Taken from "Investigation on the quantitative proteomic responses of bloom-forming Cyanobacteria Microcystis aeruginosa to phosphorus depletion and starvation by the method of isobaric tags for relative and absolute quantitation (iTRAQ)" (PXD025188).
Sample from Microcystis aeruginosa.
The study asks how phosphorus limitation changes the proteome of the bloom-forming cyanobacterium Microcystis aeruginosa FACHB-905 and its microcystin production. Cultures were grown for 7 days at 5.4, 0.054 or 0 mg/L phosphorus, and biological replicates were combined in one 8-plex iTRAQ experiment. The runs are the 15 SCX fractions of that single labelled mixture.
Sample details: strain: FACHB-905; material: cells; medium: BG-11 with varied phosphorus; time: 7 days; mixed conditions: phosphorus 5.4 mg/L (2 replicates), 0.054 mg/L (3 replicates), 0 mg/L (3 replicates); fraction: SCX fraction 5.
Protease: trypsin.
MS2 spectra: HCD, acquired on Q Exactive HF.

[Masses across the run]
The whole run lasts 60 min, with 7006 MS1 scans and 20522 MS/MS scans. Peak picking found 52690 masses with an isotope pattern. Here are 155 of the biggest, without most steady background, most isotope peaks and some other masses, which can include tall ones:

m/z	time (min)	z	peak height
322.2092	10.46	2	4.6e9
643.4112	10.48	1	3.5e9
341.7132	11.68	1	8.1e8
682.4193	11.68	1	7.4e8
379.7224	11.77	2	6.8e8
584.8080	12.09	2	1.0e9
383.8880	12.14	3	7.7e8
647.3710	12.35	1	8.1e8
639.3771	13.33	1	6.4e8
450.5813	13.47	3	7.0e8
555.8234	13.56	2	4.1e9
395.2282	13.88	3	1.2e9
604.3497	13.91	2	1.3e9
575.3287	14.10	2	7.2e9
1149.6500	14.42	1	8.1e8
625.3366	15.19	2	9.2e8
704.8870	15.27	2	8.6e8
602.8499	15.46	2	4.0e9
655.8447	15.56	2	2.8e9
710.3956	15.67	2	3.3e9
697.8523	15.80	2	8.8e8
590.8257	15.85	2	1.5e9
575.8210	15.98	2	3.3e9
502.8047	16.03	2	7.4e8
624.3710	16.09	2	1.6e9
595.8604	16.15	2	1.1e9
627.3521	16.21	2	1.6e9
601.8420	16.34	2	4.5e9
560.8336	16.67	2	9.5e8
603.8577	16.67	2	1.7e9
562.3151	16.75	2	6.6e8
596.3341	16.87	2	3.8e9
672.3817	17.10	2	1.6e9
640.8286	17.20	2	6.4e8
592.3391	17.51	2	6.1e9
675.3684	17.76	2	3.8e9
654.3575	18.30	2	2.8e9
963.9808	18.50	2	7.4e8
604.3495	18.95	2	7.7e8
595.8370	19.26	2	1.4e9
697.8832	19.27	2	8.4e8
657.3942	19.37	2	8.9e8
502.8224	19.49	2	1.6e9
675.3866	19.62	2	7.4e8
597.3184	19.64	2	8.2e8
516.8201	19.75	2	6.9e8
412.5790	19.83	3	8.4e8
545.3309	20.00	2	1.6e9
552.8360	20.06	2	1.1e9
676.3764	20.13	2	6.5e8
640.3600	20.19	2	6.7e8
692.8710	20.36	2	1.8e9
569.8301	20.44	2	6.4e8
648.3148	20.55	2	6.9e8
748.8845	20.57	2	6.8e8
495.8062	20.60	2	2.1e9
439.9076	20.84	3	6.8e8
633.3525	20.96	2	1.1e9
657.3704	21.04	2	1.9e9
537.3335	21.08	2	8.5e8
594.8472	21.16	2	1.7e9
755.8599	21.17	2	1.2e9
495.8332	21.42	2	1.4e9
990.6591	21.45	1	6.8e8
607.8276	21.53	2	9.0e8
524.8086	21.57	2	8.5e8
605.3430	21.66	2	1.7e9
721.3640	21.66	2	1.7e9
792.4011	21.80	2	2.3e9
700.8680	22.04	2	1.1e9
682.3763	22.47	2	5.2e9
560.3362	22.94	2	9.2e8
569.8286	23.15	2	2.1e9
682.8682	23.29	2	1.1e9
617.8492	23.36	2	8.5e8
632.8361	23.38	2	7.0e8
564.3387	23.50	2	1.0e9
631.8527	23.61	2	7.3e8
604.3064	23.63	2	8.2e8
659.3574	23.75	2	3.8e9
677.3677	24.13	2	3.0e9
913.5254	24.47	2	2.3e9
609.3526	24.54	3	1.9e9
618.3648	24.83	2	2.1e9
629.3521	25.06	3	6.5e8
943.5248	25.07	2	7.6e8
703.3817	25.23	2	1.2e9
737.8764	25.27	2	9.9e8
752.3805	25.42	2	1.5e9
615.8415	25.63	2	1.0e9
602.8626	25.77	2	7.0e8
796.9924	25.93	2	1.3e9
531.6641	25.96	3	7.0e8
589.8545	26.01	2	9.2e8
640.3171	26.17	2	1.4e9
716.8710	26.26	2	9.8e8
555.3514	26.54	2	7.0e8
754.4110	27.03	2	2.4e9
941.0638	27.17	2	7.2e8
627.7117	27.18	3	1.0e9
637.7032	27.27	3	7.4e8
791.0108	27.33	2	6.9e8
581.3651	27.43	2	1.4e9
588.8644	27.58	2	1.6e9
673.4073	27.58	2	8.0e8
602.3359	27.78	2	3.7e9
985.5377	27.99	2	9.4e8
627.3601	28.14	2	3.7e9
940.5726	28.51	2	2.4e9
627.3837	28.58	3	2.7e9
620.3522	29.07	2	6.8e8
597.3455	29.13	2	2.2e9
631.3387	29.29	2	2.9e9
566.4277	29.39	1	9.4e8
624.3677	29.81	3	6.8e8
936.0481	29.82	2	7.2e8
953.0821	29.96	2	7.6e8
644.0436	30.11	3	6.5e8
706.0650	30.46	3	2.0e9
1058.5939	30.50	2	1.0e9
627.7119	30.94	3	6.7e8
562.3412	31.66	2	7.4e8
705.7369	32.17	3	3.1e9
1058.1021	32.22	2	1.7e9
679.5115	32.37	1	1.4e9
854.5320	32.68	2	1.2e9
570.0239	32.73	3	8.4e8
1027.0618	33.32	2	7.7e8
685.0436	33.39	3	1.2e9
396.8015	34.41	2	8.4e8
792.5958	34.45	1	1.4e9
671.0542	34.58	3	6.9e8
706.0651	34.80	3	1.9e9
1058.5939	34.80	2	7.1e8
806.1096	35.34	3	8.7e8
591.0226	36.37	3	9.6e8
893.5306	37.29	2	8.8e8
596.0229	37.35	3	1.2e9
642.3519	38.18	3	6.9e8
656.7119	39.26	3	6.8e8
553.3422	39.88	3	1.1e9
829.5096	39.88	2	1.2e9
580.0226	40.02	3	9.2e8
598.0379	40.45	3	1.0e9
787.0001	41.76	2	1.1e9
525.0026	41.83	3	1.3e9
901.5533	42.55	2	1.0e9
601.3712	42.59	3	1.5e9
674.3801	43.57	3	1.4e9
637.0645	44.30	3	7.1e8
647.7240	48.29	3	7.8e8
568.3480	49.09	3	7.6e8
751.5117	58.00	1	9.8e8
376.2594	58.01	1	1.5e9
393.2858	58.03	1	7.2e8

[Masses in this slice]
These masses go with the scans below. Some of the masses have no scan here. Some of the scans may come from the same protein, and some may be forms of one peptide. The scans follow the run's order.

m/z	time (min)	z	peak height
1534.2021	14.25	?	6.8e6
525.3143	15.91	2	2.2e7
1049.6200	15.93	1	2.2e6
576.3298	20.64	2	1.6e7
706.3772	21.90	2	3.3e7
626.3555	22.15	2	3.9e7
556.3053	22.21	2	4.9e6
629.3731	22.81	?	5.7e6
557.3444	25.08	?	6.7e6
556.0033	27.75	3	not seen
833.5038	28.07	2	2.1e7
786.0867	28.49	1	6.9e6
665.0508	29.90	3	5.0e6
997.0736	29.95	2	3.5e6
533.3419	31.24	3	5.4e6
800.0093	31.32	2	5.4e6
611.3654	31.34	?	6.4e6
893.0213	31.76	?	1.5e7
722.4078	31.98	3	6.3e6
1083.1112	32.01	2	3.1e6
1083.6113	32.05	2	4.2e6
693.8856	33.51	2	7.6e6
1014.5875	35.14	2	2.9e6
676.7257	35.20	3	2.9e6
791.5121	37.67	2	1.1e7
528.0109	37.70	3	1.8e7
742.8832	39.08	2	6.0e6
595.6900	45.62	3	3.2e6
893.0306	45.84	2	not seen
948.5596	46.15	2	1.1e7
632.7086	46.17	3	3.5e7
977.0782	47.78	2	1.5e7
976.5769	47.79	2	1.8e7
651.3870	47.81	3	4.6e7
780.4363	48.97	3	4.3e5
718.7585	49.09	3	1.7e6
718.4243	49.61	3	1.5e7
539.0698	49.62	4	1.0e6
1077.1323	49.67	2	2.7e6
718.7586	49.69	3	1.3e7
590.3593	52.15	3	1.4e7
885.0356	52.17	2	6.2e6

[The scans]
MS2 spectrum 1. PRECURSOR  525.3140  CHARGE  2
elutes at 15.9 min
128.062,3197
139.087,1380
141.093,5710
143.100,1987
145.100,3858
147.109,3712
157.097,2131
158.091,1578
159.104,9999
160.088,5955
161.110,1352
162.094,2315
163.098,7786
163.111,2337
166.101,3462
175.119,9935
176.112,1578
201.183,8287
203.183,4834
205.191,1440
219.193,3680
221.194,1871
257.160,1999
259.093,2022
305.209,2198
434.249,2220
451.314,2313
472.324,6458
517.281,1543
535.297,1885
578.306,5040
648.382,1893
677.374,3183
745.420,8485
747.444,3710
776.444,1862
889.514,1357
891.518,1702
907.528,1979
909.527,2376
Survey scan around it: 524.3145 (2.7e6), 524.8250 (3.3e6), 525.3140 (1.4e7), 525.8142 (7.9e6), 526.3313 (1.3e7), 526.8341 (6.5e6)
Ions assigned: y1 at 175.12 | y4 at 472.32 | b3 at 578.31 | b4 at 677.37 | y2-NH3 at 257.16 | b5 at 776.44 | y1-NH3 at 158.09
Top hit: (itraq8)-SADVVVR (firm)

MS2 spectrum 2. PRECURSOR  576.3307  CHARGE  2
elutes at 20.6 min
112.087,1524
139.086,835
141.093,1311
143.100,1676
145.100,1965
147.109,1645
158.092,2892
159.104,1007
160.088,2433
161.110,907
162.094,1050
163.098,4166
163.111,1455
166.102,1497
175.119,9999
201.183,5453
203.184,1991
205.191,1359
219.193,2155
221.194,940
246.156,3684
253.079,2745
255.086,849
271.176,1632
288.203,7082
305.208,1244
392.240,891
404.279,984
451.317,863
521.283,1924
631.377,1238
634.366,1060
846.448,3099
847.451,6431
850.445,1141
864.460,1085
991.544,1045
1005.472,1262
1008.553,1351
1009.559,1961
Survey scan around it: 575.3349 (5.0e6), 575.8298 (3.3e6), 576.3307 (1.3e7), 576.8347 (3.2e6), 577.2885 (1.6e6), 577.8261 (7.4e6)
Ions assigned: y1 at 175.12 | y2 at 288.20 | b5-H2O at 846.45 | y1-NH3 at 158.09 | b2 at 521.28 | y2-NH3 at 271.18 | imm(R-NH3) at 112.09 | y5 at 631.38 | b5 at 864.46 | b3 at 634.37 | b1 at 392.24
Top hit: (itraq8)-SEITELR (firm)

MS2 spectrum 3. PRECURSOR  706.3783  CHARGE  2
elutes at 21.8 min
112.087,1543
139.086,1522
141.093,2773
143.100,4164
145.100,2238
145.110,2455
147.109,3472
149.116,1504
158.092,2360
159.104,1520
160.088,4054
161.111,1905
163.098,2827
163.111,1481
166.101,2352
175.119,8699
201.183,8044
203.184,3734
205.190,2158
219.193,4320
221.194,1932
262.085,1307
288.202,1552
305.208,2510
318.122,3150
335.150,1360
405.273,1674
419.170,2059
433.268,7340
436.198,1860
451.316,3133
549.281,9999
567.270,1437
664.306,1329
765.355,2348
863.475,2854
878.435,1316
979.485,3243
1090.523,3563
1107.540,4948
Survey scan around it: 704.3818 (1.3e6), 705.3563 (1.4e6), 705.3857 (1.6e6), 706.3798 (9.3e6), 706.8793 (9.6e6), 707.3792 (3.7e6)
Ions assigned: y4 at 549.28 | y1 at 175.12 | b1 at 433.27 | y8 at 979.49 | y2-NH3 at 318.12 | b5 at 863.48 | y1-NH3 at 158.09 | y6 at 765.36 | y3-NH3 at 419.17 | y3 at 436.20 | a1 at 405.27 | imm(R-NH3) at 112.09 | y2 at 335.15 | y5 at 664.31 | y7 at 878.44 | int TC(cam) at 262.09
Top hit: (itraq8)-QTLTDITC(cam)R (firm)

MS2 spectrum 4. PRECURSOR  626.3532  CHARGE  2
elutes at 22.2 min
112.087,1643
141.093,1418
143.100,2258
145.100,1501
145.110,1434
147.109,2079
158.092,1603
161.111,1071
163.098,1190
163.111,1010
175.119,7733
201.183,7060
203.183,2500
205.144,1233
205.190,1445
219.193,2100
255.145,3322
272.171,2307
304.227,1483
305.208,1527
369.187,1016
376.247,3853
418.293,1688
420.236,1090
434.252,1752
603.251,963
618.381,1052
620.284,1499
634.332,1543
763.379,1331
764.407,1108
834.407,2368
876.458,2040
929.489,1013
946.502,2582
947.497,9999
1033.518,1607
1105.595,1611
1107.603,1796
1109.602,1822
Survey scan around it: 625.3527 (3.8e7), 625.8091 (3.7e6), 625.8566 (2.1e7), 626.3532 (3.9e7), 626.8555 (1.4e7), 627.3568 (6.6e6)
Ions assigned: y1 at 175.12 | b1 at 376.25 | y2-NH3 at 255.15 | y2 at 272.17 | y7 at 876.46 | imm(R-NH3) at 112.09 | y1-NH3 at 158.09 | y5 at 634.33 | y6 at 763.38 | b3 at 618.38 | y3-NH3 at 369.19
Top hit: (itraq8)-AIETFNPR (firm)

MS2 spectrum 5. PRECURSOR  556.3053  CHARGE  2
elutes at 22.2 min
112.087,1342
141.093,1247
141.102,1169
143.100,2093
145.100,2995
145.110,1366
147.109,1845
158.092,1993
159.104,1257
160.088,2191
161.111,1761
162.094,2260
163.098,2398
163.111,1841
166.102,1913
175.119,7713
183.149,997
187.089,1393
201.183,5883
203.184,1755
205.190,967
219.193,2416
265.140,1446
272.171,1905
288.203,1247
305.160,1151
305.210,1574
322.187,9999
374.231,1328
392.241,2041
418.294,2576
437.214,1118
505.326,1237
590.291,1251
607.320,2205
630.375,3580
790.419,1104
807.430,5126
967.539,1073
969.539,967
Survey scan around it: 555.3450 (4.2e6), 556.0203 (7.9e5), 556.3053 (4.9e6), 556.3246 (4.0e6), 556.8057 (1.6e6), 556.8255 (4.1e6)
Ions assigned: y2 at 322.19 | y1 at 175.12 | b1 at 418.29 | y1-NH3 at 158.09 | tag ion at 305.21 | imm(R-NH3) at 112.09 | y2-NH3 at 305.16 | y3 at 437.21 | b5 at 790.42
Top hit: (itraq8)-LAADDFR (firm)

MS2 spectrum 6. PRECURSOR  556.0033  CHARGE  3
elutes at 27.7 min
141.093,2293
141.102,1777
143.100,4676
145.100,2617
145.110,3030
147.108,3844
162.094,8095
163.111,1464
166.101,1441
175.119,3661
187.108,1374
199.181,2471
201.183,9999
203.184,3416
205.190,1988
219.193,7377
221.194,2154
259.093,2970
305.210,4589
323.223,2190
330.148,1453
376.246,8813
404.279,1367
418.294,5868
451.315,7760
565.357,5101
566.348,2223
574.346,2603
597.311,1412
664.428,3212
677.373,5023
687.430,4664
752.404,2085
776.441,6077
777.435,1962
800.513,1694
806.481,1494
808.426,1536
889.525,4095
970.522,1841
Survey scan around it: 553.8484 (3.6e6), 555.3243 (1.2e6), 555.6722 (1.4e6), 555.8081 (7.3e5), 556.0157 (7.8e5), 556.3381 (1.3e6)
Ions assigned: b1 at 376.25 | y1 at 451.32 | b4 at 687.43 | tag ion at 305.21 | b3 at 574.35 | y4 at 752.40 | b5 at 800.51
Top hit: (itraq8)-APTLLIDADK(itraq8) selected as M+1 (firm)

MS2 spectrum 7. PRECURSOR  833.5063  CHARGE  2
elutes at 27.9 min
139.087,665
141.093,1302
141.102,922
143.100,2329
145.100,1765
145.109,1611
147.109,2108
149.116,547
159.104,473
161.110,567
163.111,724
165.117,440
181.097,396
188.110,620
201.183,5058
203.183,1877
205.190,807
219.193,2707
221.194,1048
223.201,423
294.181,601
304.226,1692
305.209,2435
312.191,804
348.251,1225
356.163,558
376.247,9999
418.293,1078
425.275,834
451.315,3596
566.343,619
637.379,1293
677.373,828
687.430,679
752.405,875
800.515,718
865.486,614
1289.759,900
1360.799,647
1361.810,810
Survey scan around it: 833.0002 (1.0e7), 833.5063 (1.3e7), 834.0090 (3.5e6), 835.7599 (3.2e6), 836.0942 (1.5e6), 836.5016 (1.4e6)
Ions assigned: b1 at 376.25 | y1 at 451.32 | tag ion at 305.21 | y3 at 637.38 | a1 at 348.25 | y9 at 1289.76 | y4 at 752.41 | int PTLL at 425.28 | int PTL at 312.19 | b5 at 800.52 | b4 at 687.43 | y2 at 566.34 | y5 at 865.49 | int PTL-H2O at 294.18
Top hit: (itraq8)-APTLLIDADK(itraq8) selected as M+1 (firm)

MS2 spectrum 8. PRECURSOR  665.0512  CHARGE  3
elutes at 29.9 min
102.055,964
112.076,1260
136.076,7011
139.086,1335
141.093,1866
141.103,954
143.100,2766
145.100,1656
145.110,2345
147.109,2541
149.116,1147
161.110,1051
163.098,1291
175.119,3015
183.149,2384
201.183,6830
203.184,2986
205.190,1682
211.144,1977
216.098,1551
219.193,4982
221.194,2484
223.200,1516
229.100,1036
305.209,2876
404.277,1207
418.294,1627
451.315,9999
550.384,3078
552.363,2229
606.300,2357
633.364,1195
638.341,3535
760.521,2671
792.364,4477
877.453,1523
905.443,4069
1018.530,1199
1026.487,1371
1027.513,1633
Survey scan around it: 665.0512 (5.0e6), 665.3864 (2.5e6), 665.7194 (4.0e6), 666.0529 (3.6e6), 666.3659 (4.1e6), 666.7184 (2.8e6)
Ions assigned: y1 at 451.32 | b5 at 792.36 | b6 at 905.44 | y2 at 550.38 | tag ion at 305.21 | y4 at 760.52 | b3 at 606.30 | a6 at 877.45 | b7 at 1018.53 | imm(E) at 102.06
Top hit: (itraq8)-GEDEGLLNTPLVK(itraq8) (firm)

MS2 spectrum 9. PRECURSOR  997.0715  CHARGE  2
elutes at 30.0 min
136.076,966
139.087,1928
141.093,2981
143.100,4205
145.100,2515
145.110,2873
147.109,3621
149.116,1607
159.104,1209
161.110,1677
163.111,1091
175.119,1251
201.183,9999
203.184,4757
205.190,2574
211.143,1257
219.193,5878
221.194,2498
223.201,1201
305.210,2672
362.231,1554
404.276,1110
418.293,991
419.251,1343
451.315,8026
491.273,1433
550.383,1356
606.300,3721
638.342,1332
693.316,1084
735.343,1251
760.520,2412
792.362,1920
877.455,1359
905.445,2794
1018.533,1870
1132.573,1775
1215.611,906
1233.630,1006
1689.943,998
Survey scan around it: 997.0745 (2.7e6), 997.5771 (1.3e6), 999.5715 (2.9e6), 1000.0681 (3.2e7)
Same neutral mass as scan 8, at another charge and at about the same time. Recurring here: that scan's b3, b5, b6, b7, y1, y2 and y4.
Ions assigned: y1 at 451.32 | b3 at 606.30 | b6 at 905.45 | tag ion at 305.21 | y4 at 760.52 | b5 at 792.36 | b7 at 1018.53 | b8 at 1132.57 | b1 at 362.23 | b2 at 491.27 | a6 at 877.46 | y2 at 550.38 | b4 at 735.34 | b9-H2O at 1215.61
Top hit: (itraq8)-GEDEGLLNTPLVK(itraq8) (firm)

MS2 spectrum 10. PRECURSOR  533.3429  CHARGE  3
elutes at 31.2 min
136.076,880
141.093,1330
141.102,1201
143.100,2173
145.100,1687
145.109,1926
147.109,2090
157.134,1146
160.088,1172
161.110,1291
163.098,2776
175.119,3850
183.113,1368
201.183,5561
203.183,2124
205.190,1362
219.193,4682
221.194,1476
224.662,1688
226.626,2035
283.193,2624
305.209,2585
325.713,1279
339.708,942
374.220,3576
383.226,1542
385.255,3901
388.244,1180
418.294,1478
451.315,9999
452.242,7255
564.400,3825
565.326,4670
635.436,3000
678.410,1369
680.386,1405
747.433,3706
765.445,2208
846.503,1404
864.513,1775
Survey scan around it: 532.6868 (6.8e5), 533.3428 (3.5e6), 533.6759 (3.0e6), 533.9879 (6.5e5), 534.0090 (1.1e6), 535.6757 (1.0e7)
Ions assigned: y1 at 451.32 | b1 at 452.24 | b2 at 565.33 | y2 at 564.40 | b4-H2O at 747.43 | y3 at 635.44 | tag ion at 305.21 | b4 at 765.45 | b5 at 864.51 | b5-H2O at 846.50 | b3 at 678.41
Top hit: (itraq8)-M(ox)IISVVALK(itraq8) (firm)

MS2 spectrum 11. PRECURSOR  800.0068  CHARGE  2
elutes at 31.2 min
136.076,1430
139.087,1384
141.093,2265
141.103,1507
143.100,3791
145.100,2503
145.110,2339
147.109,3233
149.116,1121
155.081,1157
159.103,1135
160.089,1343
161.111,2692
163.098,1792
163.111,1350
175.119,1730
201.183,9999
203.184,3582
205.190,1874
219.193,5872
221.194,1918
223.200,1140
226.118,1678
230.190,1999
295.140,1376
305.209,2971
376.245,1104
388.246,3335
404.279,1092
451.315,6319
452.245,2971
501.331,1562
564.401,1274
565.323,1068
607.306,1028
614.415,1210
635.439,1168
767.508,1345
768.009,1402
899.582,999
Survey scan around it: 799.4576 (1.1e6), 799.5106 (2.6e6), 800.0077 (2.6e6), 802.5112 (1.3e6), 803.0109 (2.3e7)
Ions assigned: y1 at 451.32 | tag ion at 305.21 | b1 at 452.25 | b2-CH4SO at 501.33 | parent-CH4SO++ isotope at 768.01 | parent-CH4SO++ at 767.51 | y2 at 564.40 | b3-CH4SO at 614.42 | y3 at 635.44 | b2 at 565.32 | b6-CH4SO at 899.58
Top hit: (itraq8)-M(ox)IISVVALK(itraq8) selected as M+1 (tentative)

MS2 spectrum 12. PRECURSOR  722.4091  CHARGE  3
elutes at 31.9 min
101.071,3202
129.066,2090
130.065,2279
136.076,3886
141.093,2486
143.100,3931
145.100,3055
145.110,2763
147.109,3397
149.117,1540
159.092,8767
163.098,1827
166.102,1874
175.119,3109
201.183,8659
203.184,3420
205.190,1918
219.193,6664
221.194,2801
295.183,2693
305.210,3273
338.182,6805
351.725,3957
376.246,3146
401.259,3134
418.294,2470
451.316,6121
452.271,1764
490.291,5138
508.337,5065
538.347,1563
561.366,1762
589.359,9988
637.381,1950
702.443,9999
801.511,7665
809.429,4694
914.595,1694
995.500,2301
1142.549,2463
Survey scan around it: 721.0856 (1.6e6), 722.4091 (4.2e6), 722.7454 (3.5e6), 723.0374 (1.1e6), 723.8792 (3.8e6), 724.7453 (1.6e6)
Ions assigned: b4 at 702.44 | b3 at 589.36 | imm(W) at 159.09 | b5 at 801.51 | y1 at 451.32 | b2 at 490.29 | y2 at 508.34 | y5 at 809.43 | tag ion at 305.21 | imm(Q) at 101.07 | b1 at 376.25 | y6 at 995.50 | int GA at 129.07 | y3 at 637.38 | a3 at 561.37 | b6 at 914.60
Top hit: (itraq8)-ANVIVIGAQWGDEGK(itraq8) (firm)

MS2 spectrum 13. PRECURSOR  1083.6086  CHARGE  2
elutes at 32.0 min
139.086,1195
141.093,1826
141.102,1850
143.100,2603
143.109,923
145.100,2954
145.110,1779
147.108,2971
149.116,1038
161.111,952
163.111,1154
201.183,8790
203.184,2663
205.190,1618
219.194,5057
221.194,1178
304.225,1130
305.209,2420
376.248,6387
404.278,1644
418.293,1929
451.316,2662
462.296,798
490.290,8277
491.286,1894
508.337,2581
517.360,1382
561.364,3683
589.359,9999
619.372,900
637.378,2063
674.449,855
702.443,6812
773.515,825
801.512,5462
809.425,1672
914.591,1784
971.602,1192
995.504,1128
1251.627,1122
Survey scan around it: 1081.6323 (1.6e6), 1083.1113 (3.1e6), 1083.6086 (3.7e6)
Ions assigned: b3 at 589.36 | b2 at 490.29 | b4 at 702.44 | b1 at 376.25 | b5 at 801.51 | a3 at 561.36 | y1 at 451.32 | y2 at 508.34 | tag ion at 305.21 | y3 at 637.38 | b6 at 914.59 | y5 at 809.43 | y6 at 995.50 | y9 at 1251.63 | y3-H2O at 619.37 | a4 at 674.45 | a5 at 773.52 | a2 at 462.30
Top hit: (itraq8)-ANVIVIGAQWGDEGK(itraq8) selected as M+1 (firm)

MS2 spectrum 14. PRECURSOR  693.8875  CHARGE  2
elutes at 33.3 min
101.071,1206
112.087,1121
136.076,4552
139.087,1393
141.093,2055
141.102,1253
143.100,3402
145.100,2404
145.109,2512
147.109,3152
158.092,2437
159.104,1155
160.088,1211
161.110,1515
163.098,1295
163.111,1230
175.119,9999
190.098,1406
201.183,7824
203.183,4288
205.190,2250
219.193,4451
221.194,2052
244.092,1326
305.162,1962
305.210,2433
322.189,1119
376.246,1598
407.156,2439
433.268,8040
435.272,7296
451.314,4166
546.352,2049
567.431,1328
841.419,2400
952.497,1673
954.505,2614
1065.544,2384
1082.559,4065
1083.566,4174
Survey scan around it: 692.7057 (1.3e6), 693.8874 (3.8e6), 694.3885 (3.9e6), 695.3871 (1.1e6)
Ions assigned: y1 at 175.12 | b1 at 433.27 | y3 at 435.27 | imm(Y) at 136.08 | y7 at 954.51 | int YQD at 407.16 | y1-NH3 at 158.09 | tag ion at 305.21 | y6 at 841.42 | b2 at 546.35 | y2-NH3 at 305.16 | b5 at 952.50 | imm(Q) at 101.07 | imm(R-NH3) at 112.09 | y2 at 322.19
Top hit: (itraq8)-QIYQDIFR (firm)

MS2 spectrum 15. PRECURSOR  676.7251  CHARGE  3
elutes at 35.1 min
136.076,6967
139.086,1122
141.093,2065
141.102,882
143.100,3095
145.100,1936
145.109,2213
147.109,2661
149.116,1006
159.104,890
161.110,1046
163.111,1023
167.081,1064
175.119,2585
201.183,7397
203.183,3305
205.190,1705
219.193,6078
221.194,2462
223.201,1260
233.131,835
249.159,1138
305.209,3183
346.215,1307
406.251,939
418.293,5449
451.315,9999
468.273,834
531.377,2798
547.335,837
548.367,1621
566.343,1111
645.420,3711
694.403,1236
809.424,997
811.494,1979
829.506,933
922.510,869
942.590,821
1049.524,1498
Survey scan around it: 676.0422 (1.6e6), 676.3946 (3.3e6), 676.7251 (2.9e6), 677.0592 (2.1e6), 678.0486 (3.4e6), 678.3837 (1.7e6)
Ions assigned: y1 at 451.32 | imm(Y) at 136.08 | b1 at 418.29 | b3 at 645.42 | tag ion at 305.21 | b2 at 531.38 | b5-H2O at 811.49 | y3 at 694.40 | y2 at 566.34 | y4 at 809.42 | b5 at 829.51 | y5 at 922.51 | b6 at 942.59
Top hit: (itraq8)-LINPSIYLDQDK(itraq8) selected as M+1 (firm)

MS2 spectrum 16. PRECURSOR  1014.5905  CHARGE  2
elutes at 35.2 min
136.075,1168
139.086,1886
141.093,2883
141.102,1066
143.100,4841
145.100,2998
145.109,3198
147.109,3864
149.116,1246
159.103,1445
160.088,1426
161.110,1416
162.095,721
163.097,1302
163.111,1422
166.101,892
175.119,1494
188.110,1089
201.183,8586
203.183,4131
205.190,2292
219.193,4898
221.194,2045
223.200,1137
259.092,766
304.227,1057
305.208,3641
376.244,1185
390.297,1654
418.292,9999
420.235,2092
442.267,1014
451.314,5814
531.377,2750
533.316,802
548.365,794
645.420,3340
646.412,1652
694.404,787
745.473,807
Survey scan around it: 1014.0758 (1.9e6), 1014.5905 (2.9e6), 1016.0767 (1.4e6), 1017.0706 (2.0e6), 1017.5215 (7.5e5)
Ions assigned: b1 at 418.29 | y1 at 451.31 | tag ion at 305.21 | b3 at 645.42 | b2 at 531.38 | a1 at 390.30 | imm(Y) at 136.08 | y3 at 694.40
Top hit: (itraq8)-LINPSIYLDQDK(itraq8) selected as M+1 (speculative)

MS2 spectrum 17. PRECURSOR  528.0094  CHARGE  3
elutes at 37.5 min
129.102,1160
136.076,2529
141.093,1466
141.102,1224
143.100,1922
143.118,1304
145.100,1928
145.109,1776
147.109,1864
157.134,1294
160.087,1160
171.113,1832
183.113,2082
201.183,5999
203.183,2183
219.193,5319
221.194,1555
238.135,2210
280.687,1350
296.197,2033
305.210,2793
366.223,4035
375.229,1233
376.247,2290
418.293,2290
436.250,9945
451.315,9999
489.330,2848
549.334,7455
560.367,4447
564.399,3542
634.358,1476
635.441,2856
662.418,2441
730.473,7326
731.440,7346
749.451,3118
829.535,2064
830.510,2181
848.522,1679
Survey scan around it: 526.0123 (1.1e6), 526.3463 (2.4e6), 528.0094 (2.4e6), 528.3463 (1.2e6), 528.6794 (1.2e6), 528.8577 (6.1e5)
Compared with scan 10, this peptide measures about 16.00 Da lighter. The peaks in common include that scan's y1, y2 and y3. Moved by the same mass: scan 10's b1 to 436.25, b2 to 549.33, b3 to 662.42, b4 to 749.45, b5 to 848.52.
Ions assigned: y1 at 451.32 | b1 at 436.25 | b2 at 549.33 | b4-H2O at 731.44 | y2 at 564.40 | b4 at 749.45 | y3 at 635.44 | tag ion at 305.21 | b3 at 662.42 | b5-H2O at 830.51 | int VA at 171.11 | b5 at 848.52 | int VA-CO at 143.12
Top hit: (itraq8)-MIISVVALK(itraq8) (firm)

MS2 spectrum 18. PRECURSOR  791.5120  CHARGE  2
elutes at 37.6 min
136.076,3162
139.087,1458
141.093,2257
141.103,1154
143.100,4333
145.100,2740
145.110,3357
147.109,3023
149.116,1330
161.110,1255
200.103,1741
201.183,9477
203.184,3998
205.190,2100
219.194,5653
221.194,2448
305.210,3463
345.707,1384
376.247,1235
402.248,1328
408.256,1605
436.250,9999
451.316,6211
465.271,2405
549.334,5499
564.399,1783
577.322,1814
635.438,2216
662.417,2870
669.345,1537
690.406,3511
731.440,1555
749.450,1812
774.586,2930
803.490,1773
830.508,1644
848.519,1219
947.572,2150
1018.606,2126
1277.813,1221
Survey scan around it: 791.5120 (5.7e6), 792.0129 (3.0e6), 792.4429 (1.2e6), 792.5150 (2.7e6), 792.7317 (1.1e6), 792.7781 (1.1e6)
The same neutral mass as scan 17, at another charge and at about the same time. Recurring here: that scan's b1, b2, b3, b4, b5, y1, y2 and y3.
Ions assigned: b1 at 436.25 | y1 at 451.32 | b2 at 549.33 | tag ion at 305.21 | b3 at 662.42 | y3 at 635.44 | b4 at 749.45 | y2 at 564.40 | b5-H2O at 830.51 | a1 at 408.26 | b4-H2O at 731.44 | b5 at 848.52
Top hit: (itraq8)-MIISVVALK(itraq8) (firm)

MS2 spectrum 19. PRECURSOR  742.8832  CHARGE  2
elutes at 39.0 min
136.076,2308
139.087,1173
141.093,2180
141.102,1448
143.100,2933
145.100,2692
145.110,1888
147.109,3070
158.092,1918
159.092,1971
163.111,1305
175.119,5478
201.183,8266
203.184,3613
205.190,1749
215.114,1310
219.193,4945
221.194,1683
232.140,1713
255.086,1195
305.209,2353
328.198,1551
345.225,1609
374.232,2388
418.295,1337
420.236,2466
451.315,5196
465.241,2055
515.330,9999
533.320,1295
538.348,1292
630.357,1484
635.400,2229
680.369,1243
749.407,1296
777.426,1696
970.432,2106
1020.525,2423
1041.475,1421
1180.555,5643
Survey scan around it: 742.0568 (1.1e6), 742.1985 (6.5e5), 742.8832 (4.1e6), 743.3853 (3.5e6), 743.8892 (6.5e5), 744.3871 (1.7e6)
Ions assigned: y5 at 515.33 | y1 at 175.12 | y9 at 1020.53 | b5 at 970.43 | b1 at 465.24 | imm(W) at 159.09 | y1-NH3 at 158.09 | y2 at 232.14 | y7 at 777.43 | y3 at 345.23 | y3-NH3 at 328.20 | y6 at 630.36 | b6 at 1041.48 | y2-NH3 at 215.11
Top hit: (itraq8)-C(cam)GWFDAVIGR (firm)

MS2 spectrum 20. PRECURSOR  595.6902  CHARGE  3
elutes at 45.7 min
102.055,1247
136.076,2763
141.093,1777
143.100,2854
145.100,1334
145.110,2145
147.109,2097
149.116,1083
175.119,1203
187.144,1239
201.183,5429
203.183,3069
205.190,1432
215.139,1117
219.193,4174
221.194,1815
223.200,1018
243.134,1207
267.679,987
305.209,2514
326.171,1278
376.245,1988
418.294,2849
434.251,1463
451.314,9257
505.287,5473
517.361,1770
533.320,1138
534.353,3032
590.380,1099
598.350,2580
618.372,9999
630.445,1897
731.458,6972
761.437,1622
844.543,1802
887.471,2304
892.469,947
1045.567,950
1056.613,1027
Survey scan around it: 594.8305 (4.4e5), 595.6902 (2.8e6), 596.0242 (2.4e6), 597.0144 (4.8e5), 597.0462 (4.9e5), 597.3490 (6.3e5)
Ions assigned: b3 at 618.37 | y1 at 451.31 | b4 at 731.46 | b2 at 505.29 | y2-CH4SO at 534.35 | y2 at 598.35 | tag ion at 305.21 | b1 at 376.25 | b5 at 844.54 | imm(E) at 102.06 | int TL-CO at 187.14 | int EL at 243.13 | int TL at 215.14 | a3 at 590.38 | b7-H2O at 1056.61
Top hit: (itraq8)-AELILETLM(ox)K(itraq8) (firm)

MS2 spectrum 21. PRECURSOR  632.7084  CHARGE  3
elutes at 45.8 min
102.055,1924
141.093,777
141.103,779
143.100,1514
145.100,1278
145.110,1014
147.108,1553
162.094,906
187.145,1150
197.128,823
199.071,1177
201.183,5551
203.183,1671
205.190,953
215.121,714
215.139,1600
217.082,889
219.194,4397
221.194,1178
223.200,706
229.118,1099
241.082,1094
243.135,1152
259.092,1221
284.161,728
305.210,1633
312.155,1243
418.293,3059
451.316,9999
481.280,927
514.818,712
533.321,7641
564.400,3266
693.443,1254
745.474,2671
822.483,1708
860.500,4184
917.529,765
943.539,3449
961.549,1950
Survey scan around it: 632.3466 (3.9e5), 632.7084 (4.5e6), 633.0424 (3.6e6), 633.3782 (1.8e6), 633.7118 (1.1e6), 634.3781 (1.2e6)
Ions assigned: y1 at 451.32 | b2 at 533.32 | b5 at 860.50 | b6-H2O at 943.54 | y2 at 564.40 | b1 at 418.29 | b4 at 745.47 | b6 at 961.55 | imm(E) at 102.06 | y4 at 822.48 | tag ion at 305.21 | int TL at 215.14 | y3 at 693.44 | int EE at 259.09 | int DT-H2O at 199.07 | int LE at 243.14 | int TL-CO at 187.15 | int LD at 229.12 | int EE-H2O at 241.08 | int DT at 217.08 | int TL-H2O at 197.13
Top hit: (itraq8)-LDVLDTLEEIK(itraq8) (firm)

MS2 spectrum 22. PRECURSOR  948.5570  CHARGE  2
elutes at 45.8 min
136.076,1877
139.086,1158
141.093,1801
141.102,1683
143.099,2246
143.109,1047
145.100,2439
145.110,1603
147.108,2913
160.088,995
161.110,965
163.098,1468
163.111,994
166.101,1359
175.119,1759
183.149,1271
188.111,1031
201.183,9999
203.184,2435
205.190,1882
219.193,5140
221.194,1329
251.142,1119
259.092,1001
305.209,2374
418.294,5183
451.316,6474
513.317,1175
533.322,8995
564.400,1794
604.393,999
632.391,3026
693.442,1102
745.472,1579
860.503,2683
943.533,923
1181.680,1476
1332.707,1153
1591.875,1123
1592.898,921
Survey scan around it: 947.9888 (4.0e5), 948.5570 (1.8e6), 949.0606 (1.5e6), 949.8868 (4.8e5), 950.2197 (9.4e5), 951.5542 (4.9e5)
Same neutral mass as scan 21, in a different charge state and at about the same time. Shared peaks include scan 21's b1, b2, b4, b5, y1, y2 and y3.
Ions assigned: b2 at 533.32 | y1 at 451.32 | b1 at 418.29 | b3 at 632.39 | b5 at 860.50 | tag ion at 305.21 | y2 at 564.40 | b4 at 745.47 | b9 at 1332.71 | y3 at 693.44 | a3 at 604.39 | b6-H2O at 943.53
Top hit: (itraq8)-LDVLDTLEEIK(itraq8) (firm)

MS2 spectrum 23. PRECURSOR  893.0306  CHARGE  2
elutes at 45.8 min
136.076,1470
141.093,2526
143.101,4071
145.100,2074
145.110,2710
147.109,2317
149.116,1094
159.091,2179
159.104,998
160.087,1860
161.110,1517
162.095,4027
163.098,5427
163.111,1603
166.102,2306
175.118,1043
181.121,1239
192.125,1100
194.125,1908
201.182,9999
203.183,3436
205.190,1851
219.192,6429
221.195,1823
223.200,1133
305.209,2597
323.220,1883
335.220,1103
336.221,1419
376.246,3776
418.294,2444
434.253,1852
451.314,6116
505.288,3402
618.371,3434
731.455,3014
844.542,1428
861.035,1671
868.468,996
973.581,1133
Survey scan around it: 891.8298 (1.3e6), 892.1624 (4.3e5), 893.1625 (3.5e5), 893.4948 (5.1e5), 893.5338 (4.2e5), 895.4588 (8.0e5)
The same neutral mass as scan 20, at another charge and at about the same time. The peaks in common include that scan's b1, b2, b3, b4, b5 and y1.
Ions assigned: y1 at 451.31 | b1 at 376.25 | b3 at 618.37 | b2 at 505.29 | b4 at 731.46 | tag ion at 305.21 | parent-CH4SO++ at 861.04 | b5 at 844.54 | b6 at 973.58
Top hit: (itraq8)-AELILETLM(ox)K(itraq8) (firm)

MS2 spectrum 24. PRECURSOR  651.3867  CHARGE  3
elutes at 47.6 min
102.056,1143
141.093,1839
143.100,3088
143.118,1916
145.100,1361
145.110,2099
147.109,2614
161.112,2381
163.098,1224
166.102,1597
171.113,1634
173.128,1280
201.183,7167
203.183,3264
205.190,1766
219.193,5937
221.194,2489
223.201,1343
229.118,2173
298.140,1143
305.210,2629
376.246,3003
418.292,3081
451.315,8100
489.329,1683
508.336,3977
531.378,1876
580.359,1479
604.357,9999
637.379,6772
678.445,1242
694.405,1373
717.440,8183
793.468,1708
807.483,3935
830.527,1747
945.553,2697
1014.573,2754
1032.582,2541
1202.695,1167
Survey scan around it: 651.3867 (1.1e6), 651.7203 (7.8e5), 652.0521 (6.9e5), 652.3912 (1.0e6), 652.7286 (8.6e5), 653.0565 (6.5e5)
Ions assigned: b3 at 604.36 | b4 at 717.44 | y1 at 451.32 | y3 at 637.38 | y5 at 807.48 | b1 at 376.25 | b7-H2O at 1014.57 | b6 at 945.55 | tag ion at 305.21 | b7 at 1032.58 | int LD at 229.12 | int IG-CO at 143.12 | b5 at 830.53 | b2 at 489.33 | int IG at 171.11 | y2 at 580.36 | b9 at 1202.70 | imm(E) at 102.06
Top hit: (itraq8)-ALDILDSIGLGEK(itraq8) (firm)

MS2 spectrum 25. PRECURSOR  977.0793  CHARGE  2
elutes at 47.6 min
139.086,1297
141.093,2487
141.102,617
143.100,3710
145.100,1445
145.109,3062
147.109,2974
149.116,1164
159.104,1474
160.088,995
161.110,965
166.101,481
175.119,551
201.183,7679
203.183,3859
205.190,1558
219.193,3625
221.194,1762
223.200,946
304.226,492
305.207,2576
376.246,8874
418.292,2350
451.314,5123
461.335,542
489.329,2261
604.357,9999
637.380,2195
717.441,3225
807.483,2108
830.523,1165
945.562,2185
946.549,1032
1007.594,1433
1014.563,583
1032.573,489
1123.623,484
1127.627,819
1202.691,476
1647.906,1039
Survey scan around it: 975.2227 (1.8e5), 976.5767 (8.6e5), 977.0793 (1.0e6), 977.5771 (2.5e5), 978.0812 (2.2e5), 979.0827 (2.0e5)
Ions assigned: b3 at 604.36 | b1 at 376.25 | y1 at 451.31 | b4 at 717.44 | b2 at 489.33 | y3 at 637.38 | b6 at 945.56 | y5 at 807.48 | y7 at 1007.59 | b5 at 830.52 | b7-H2O at 1014.56 | a2 at 461.34 | b7 at 1032.57 | b9 at 1202.69
Top hit: (itraq8)-ALDILDSIGLGEK(itraq8) selected as M+1 (firm)

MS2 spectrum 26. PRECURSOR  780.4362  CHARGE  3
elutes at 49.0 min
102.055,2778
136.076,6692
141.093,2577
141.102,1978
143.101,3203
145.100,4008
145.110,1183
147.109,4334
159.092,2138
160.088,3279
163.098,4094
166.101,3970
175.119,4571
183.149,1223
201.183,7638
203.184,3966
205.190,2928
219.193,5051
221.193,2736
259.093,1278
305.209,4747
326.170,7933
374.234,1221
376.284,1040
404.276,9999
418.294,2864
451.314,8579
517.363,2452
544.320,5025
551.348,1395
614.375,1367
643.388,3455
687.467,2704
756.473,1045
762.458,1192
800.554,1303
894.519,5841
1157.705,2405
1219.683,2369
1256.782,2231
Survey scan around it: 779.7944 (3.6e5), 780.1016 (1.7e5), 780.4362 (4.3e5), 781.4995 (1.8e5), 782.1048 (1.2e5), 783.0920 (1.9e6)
Ions assigned: b1 at 404.28 | int PID at 326.17 | imm(Y) at 136.08 | b5 at 894.52 | y5 at 544.32 | y1 at 175.12 | y6 at 643.39 | imm(E) at 102.06 | b8 at 1219.68 | b2 at 551.35 | y7 at 756.47 | a1 at 376.28
Top hit: (itraq8)-VFLTEPIDYAELVGAIQR selected as M+1 (good)

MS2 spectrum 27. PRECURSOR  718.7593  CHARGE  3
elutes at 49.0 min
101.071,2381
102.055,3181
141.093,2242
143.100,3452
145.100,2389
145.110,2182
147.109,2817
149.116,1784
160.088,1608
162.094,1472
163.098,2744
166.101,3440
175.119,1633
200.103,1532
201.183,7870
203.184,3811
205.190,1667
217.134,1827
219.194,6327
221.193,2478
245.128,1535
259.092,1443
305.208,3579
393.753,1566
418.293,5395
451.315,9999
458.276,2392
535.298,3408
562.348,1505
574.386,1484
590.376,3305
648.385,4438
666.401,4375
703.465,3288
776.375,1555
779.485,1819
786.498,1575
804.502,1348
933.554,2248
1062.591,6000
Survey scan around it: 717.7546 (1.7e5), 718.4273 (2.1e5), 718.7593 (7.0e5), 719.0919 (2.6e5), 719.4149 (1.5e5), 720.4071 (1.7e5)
Ions assigned: y1 at 451.32 | b7 at 1062.59 | b1 at 418.29 | y3-H2O at 648.39 | y3 at 666.40 | tag ion at 305.21 | b3 at 590.38 | b4 at 703.47 | imm(E) at 102.06 | imm(Q) at 101.07 | b6 at 933.55 | y4 at 779.49 | b5-H2O at 786.50 | y2-NH3 at 562.35 | b5 at 804.50
Top hit: (itraq8)-ITALTEELAQLSQK(itraq8) selected as M+1 (firm)

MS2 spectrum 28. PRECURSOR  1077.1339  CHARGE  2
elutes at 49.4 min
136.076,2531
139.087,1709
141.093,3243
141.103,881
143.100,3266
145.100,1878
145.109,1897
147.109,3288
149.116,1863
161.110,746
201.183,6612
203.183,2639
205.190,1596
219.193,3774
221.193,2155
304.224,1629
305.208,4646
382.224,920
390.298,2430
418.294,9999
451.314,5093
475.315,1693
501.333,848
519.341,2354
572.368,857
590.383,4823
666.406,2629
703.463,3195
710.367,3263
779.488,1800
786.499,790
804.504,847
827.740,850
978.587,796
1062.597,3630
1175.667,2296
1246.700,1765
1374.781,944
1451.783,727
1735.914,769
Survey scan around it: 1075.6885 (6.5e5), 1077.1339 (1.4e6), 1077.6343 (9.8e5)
Ions assigned: b1 at 418.29 | y1 at 451.31 | b3 at 590.38 | tag ion at 305.21 | b7 at 1062.60 | b4 at 703.46 | y3 at 666.41 | a1 at 390.30 | b2 at 519.34 | b8 at 1175.67 | y4 at 779.49 | b9 at 1246.70 | b10 at 1374.78 | b3-H2O at 572.37 | b2-H2O at 501.33 | b5 at 804.50 | y6 at 978.59 | b5-H2O at 786.50
Top hit: (itraq8)-ITALTEELAQLSQK(itraq8) (firm)

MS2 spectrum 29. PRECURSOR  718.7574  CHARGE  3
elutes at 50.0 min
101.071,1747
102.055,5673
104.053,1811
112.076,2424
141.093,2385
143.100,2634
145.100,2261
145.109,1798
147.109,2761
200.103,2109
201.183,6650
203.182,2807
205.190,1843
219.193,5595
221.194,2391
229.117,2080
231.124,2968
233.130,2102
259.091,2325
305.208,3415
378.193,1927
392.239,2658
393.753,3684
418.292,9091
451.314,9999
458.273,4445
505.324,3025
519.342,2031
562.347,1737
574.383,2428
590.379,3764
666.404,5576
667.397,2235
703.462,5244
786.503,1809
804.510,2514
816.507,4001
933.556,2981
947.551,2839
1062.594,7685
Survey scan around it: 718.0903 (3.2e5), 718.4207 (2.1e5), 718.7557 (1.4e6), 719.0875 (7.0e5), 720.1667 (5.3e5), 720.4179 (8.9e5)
Ions assigned: y1 at 451.31 | b1 at 418.29 | b7 at 1062.59 | imm(E) at 102.06 | y3 at 666.40 | b4 at 703.46 | b3 at 590.38 | b6 at 933.56 | b5 at 804.51 | b2 at 519.34 | b5-H2O at 786.50 | imm(Q) at 101.07 | y2-NH3 at 562.35
Top hit: (itraq8)-ITALTEELAQLSQK(itraq8) selected as M+1 (firm)

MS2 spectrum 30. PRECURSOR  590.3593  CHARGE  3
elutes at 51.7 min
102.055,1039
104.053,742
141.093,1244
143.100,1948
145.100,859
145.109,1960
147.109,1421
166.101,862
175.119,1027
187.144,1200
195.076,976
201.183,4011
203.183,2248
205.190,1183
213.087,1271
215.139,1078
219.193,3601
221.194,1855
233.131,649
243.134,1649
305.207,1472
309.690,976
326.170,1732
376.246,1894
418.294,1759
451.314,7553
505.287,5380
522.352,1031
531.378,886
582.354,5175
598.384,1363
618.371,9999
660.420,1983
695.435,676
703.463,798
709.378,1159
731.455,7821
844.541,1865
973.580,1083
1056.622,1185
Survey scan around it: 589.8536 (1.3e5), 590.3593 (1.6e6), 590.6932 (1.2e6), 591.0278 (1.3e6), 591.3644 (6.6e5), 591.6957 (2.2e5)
Compared with scan 23, the neutral mass is about 15.99 Da lighter. Recurring here: that scan's b1, b2, b3, b4, b5, b6 and y1.
Ions assigned: b3 at 618.37 | b4 at 731.46 | y1 at 451.31 | b2 at 505.29 | y2 at 582.35 | b1 at 376.25 | b5 at 844.54 | int EL at 243.13 | tag ion at 305.21 | int TL-CO at 187.14 | b7-H2O at 1056.62 | b6 at 973.58 | int TL at 215.14 | imm(E) at 102.06 | a4 at 703.46 | imm(M) at 104.05 | y3 at 695.44
Top hit: (itraq8)-AELILETLMK(itraq8) (firm)

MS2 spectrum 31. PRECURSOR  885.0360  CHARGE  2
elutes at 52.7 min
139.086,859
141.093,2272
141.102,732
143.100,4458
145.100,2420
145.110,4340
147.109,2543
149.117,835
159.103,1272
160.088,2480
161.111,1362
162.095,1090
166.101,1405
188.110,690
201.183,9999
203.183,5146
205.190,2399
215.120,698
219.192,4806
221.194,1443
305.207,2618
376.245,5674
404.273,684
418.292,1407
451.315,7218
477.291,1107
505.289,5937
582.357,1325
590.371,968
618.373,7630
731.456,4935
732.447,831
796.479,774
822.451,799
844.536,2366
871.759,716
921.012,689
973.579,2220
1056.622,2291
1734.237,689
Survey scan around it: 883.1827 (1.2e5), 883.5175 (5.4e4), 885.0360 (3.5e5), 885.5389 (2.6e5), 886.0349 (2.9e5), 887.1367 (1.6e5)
The same neutral mass as scan 30, at another charge. Shared peaks include that scan's b1, b2, b3, b4, b5, b6, y1 and y2.
Ions assigned: b3 at 618.37 | y1 at 451.32 | b2 at 505.29 | b1 at 376.25 | b4 at 731.46 | b5 at 844.54 | b7-H2O at 1056.62 | b6 at 973.58 | y2 at 582.36 | a2 at 477.29 | a3 at 590.37 | y4 at 796.48
Top hit: (itraq8)-AELILETLMK(itraq8) (firm)

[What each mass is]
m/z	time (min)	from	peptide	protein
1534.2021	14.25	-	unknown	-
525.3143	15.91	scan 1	(itraq8)-SADVVVR	purA
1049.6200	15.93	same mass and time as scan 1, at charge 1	(itraq8)-SADVVVR	purA
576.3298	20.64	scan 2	(itraq8)-SEITELR	KRT10 of Homo sapiens (or a close relative), a contaminant
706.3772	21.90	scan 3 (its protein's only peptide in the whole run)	(itraq8)-QTLTDITC(cam)R	UDP-N-acetylglucosamine 2-epimerase (non-hydrolyzing) (B0JP98) (rests on one peptide)
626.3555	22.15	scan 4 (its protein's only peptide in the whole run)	(itraq8)-AIETFNPR	dnaJ (rests on one peptide)
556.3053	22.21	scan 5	(itraq8)-LAADDFR	KRT10 of Homo sapiens (or a close relative), a contaminant
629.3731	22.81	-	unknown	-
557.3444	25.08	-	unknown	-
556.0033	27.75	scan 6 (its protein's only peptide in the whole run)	(itraq8)-APTLLIDADK(itraq8) selected as M+1	Chromosome partitioning protein (B0JGE1) (rests on one peptide)
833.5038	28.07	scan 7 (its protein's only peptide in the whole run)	(itraq8)-APTLLIDADK(itraq8) selected as M+1	Chromosome partitioning protein (B0JGE1) (rests on one peptide)
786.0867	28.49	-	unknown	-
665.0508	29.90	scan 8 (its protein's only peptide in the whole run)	(itraq8)-GEDEGLLNTPLVK(itraq8)	Translocation and assembly module TamB C-terminal domain-containing protein (B0JSM3) (rests on one peptide)
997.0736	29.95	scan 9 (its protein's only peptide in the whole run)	(itraq8)-GEDEGLLNTPLVK(itraq8)	Translocation and assembly module TamB C-terminal domain-containing protein (B0JSM3) (rests on one peptide)
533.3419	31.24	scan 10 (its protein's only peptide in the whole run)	(itraq8)-M(ox)IISVVALK(itraq8)	Chromosome partitioning protein (B0JGE1) (rests on one peptide)
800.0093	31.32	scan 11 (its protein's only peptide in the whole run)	(itraq8)-M(ox)IISVVALK(itraq8) selected as M+1 (uncertain)	Chromosome partitioning protein (B0JGE1), if the peptide is right (rests on one peptide)
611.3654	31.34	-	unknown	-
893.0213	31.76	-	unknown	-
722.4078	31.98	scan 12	(itraq8)-ANVIVIGAQWGDEGK(itraq8)	purA
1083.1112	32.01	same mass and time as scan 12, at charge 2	(itraq8)-ANVIVIGAQWGDEGK(itraq8)	purA
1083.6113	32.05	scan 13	(itraq8)-ANVIVIGAQWGDEGK(itraq8) selected as M+1	purA
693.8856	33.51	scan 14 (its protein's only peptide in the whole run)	(itraq8)-QIYQDIFR	Putative restriction endonuclease domain-containing protein (B0JXH2) (rests on one peptide)
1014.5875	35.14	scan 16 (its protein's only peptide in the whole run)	(itraq8)-LINPSIYLDQDK(itraq8) selected as M+1 (only a guess)	Translocation and assembly module TamB C-terminal domain-containing protein (B0JSM3), if the peptide is right (rests on one peptide)
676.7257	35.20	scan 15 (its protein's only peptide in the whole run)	(itraq8)-LINPSIYLDQDK(itraq8) selected as M+1	Translocation and assembly module TamB C-terminal domain-containing protein (B0JSM3) (rests on one peptide)
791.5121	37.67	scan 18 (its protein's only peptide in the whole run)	(itraq8)-MIISVVALK(itraq8)	Chromosome partitioning protein (B0JGE1) (rests on one peptide)
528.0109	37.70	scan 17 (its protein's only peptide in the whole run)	(itraq8)-MIISVVALK(itraq8)	Chromosome partitioning protein (B0JGE1) (rests on one peptide)
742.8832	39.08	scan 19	(itraq8)-C(cam)GWFDAVIGR	purA
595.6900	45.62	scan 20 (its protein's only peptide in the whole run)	(itraq8)-AELILETLM(ox)K(itraq8)	Lipopolysaccharide biosynthesis (B0JNV8) (rests on one peptide)
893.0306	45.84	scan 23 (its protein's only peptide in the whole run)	(itraq8)-AELILETLM(ox)K(itraq8)	Lipopolysaccharide biosynthesis (B0JNV8) (rests on one peptide)
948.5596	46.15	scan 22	(itraq8)-LDVLDTLEEIK(itraq8)	purA
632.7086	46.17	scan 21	(itraq8)-LDVLDTLEEIK(itraq8)	purA
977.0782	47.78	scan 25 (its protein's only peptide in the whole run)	(itraq8)-ALDILDSIGLGEK(itraq8) selected as M+1	natA (rests on one peptide)
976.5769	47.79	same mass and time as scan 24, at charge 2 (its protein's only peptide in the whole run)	(itraq8)-ALDILDSIGLGEK(itraq8)	natA (rests on one peptide)
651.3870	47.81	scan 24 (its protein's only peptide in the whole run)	(itraq8)-ALDILDSIGLGEK(itraq8)	natA (rests on one peptide)
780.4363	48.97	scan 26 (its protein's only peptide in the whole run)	(itraq8)-VFLTEPIDYAELVGAIQR selected as M+1	UDP-N-acetylglucosamine 2-epimerase (non-hydrolyzing) (B0JP98) (rests on one peptide)
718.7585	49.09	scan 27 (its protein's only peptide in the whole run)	(itraq8)-ITALTEELAQLSQK(itraq8) selected as M+1	ABC-transporter ATP-binding protein (B0JN00) (rests on one peptide)
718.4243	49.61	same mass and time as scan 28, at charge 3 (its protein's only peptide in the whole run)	(itraq8)-ITALTEELAQLSQK(itraq8)	ABC-transporter ATP-binding protein (B0JN00) (rests on one peptide)
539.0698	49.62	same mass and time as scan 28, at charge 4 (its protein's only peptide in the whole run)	(itraq8)-ITALTEELAQLSQK(itraq8)	ABC-transporter ATP-binding protein (B0JN00) (rests on one peptide)
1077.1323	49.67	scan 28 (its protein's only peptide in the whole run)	(itraq8)-ITALTEELAQLSQK(itraq8)	ABC-transporter ATP-binding protein (B0JN00) (rests on one peptide)
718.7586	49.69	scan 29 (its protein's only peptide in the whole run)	(itraq8)-ITALTEELAQLSQK(itraq8) selected as M+1	ABC-transporter ATP-binding protein (B0JN00) (rests on one peptide)
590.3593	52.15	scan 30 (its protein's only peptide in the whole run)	(itraq8)-AELILETLMK(itraq8)	Lipopolysaccharide biosynthesis (B0JNV8) (rests on one peptide)
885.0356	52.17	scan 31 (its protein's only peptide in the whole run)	(itraq8)-AELILETLMK(itraq8)	Lipopolysaccharide biosynthesis (B0JNV8) (rests on one peptide)

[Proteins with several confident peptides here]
- Scans 1, 12, 13, 19, 21 and 22: 4 peptides of Adenylosuccinate synthetase (purA, B0JXF6). These scans cover residues 2-16, 26-32, 306-315 and 331-341 of its 447 residues.
- Scans 2 and 5: 2 peptides of Keratin, type I cytoskeletal 10 (KRT10, P13645, Homo sapiens), a common contaminant. These scans cover residues 229-235 and 363-369 of its 584 residues.
- Scans 3 and 26: 2 peptides of UDP-N-acetylglucosamine 2-epimerase (non-hydrolyzing) (MAE_05870, B0JP98). These scans cover residues 72-80 and 263-280 of its 372 residues.
- Scans 6, 7, 10, 17 and 18: 2 peptides of Chromosome partitioning protein (MAE_53850, B0JGE1). These scans cover residues 1-9 and 29-38 of its 198 residues. Scan 11 may belong here too.
- Scans 8, 9 and 15: 2 peptides of Translocation and assembly module TamB C-terminal domain-containing protein (MAE_43590, B0JSM3). These scans cover residues 126-137 and 1927-1939 of its 2045 residues. Scan 16 may belong here too.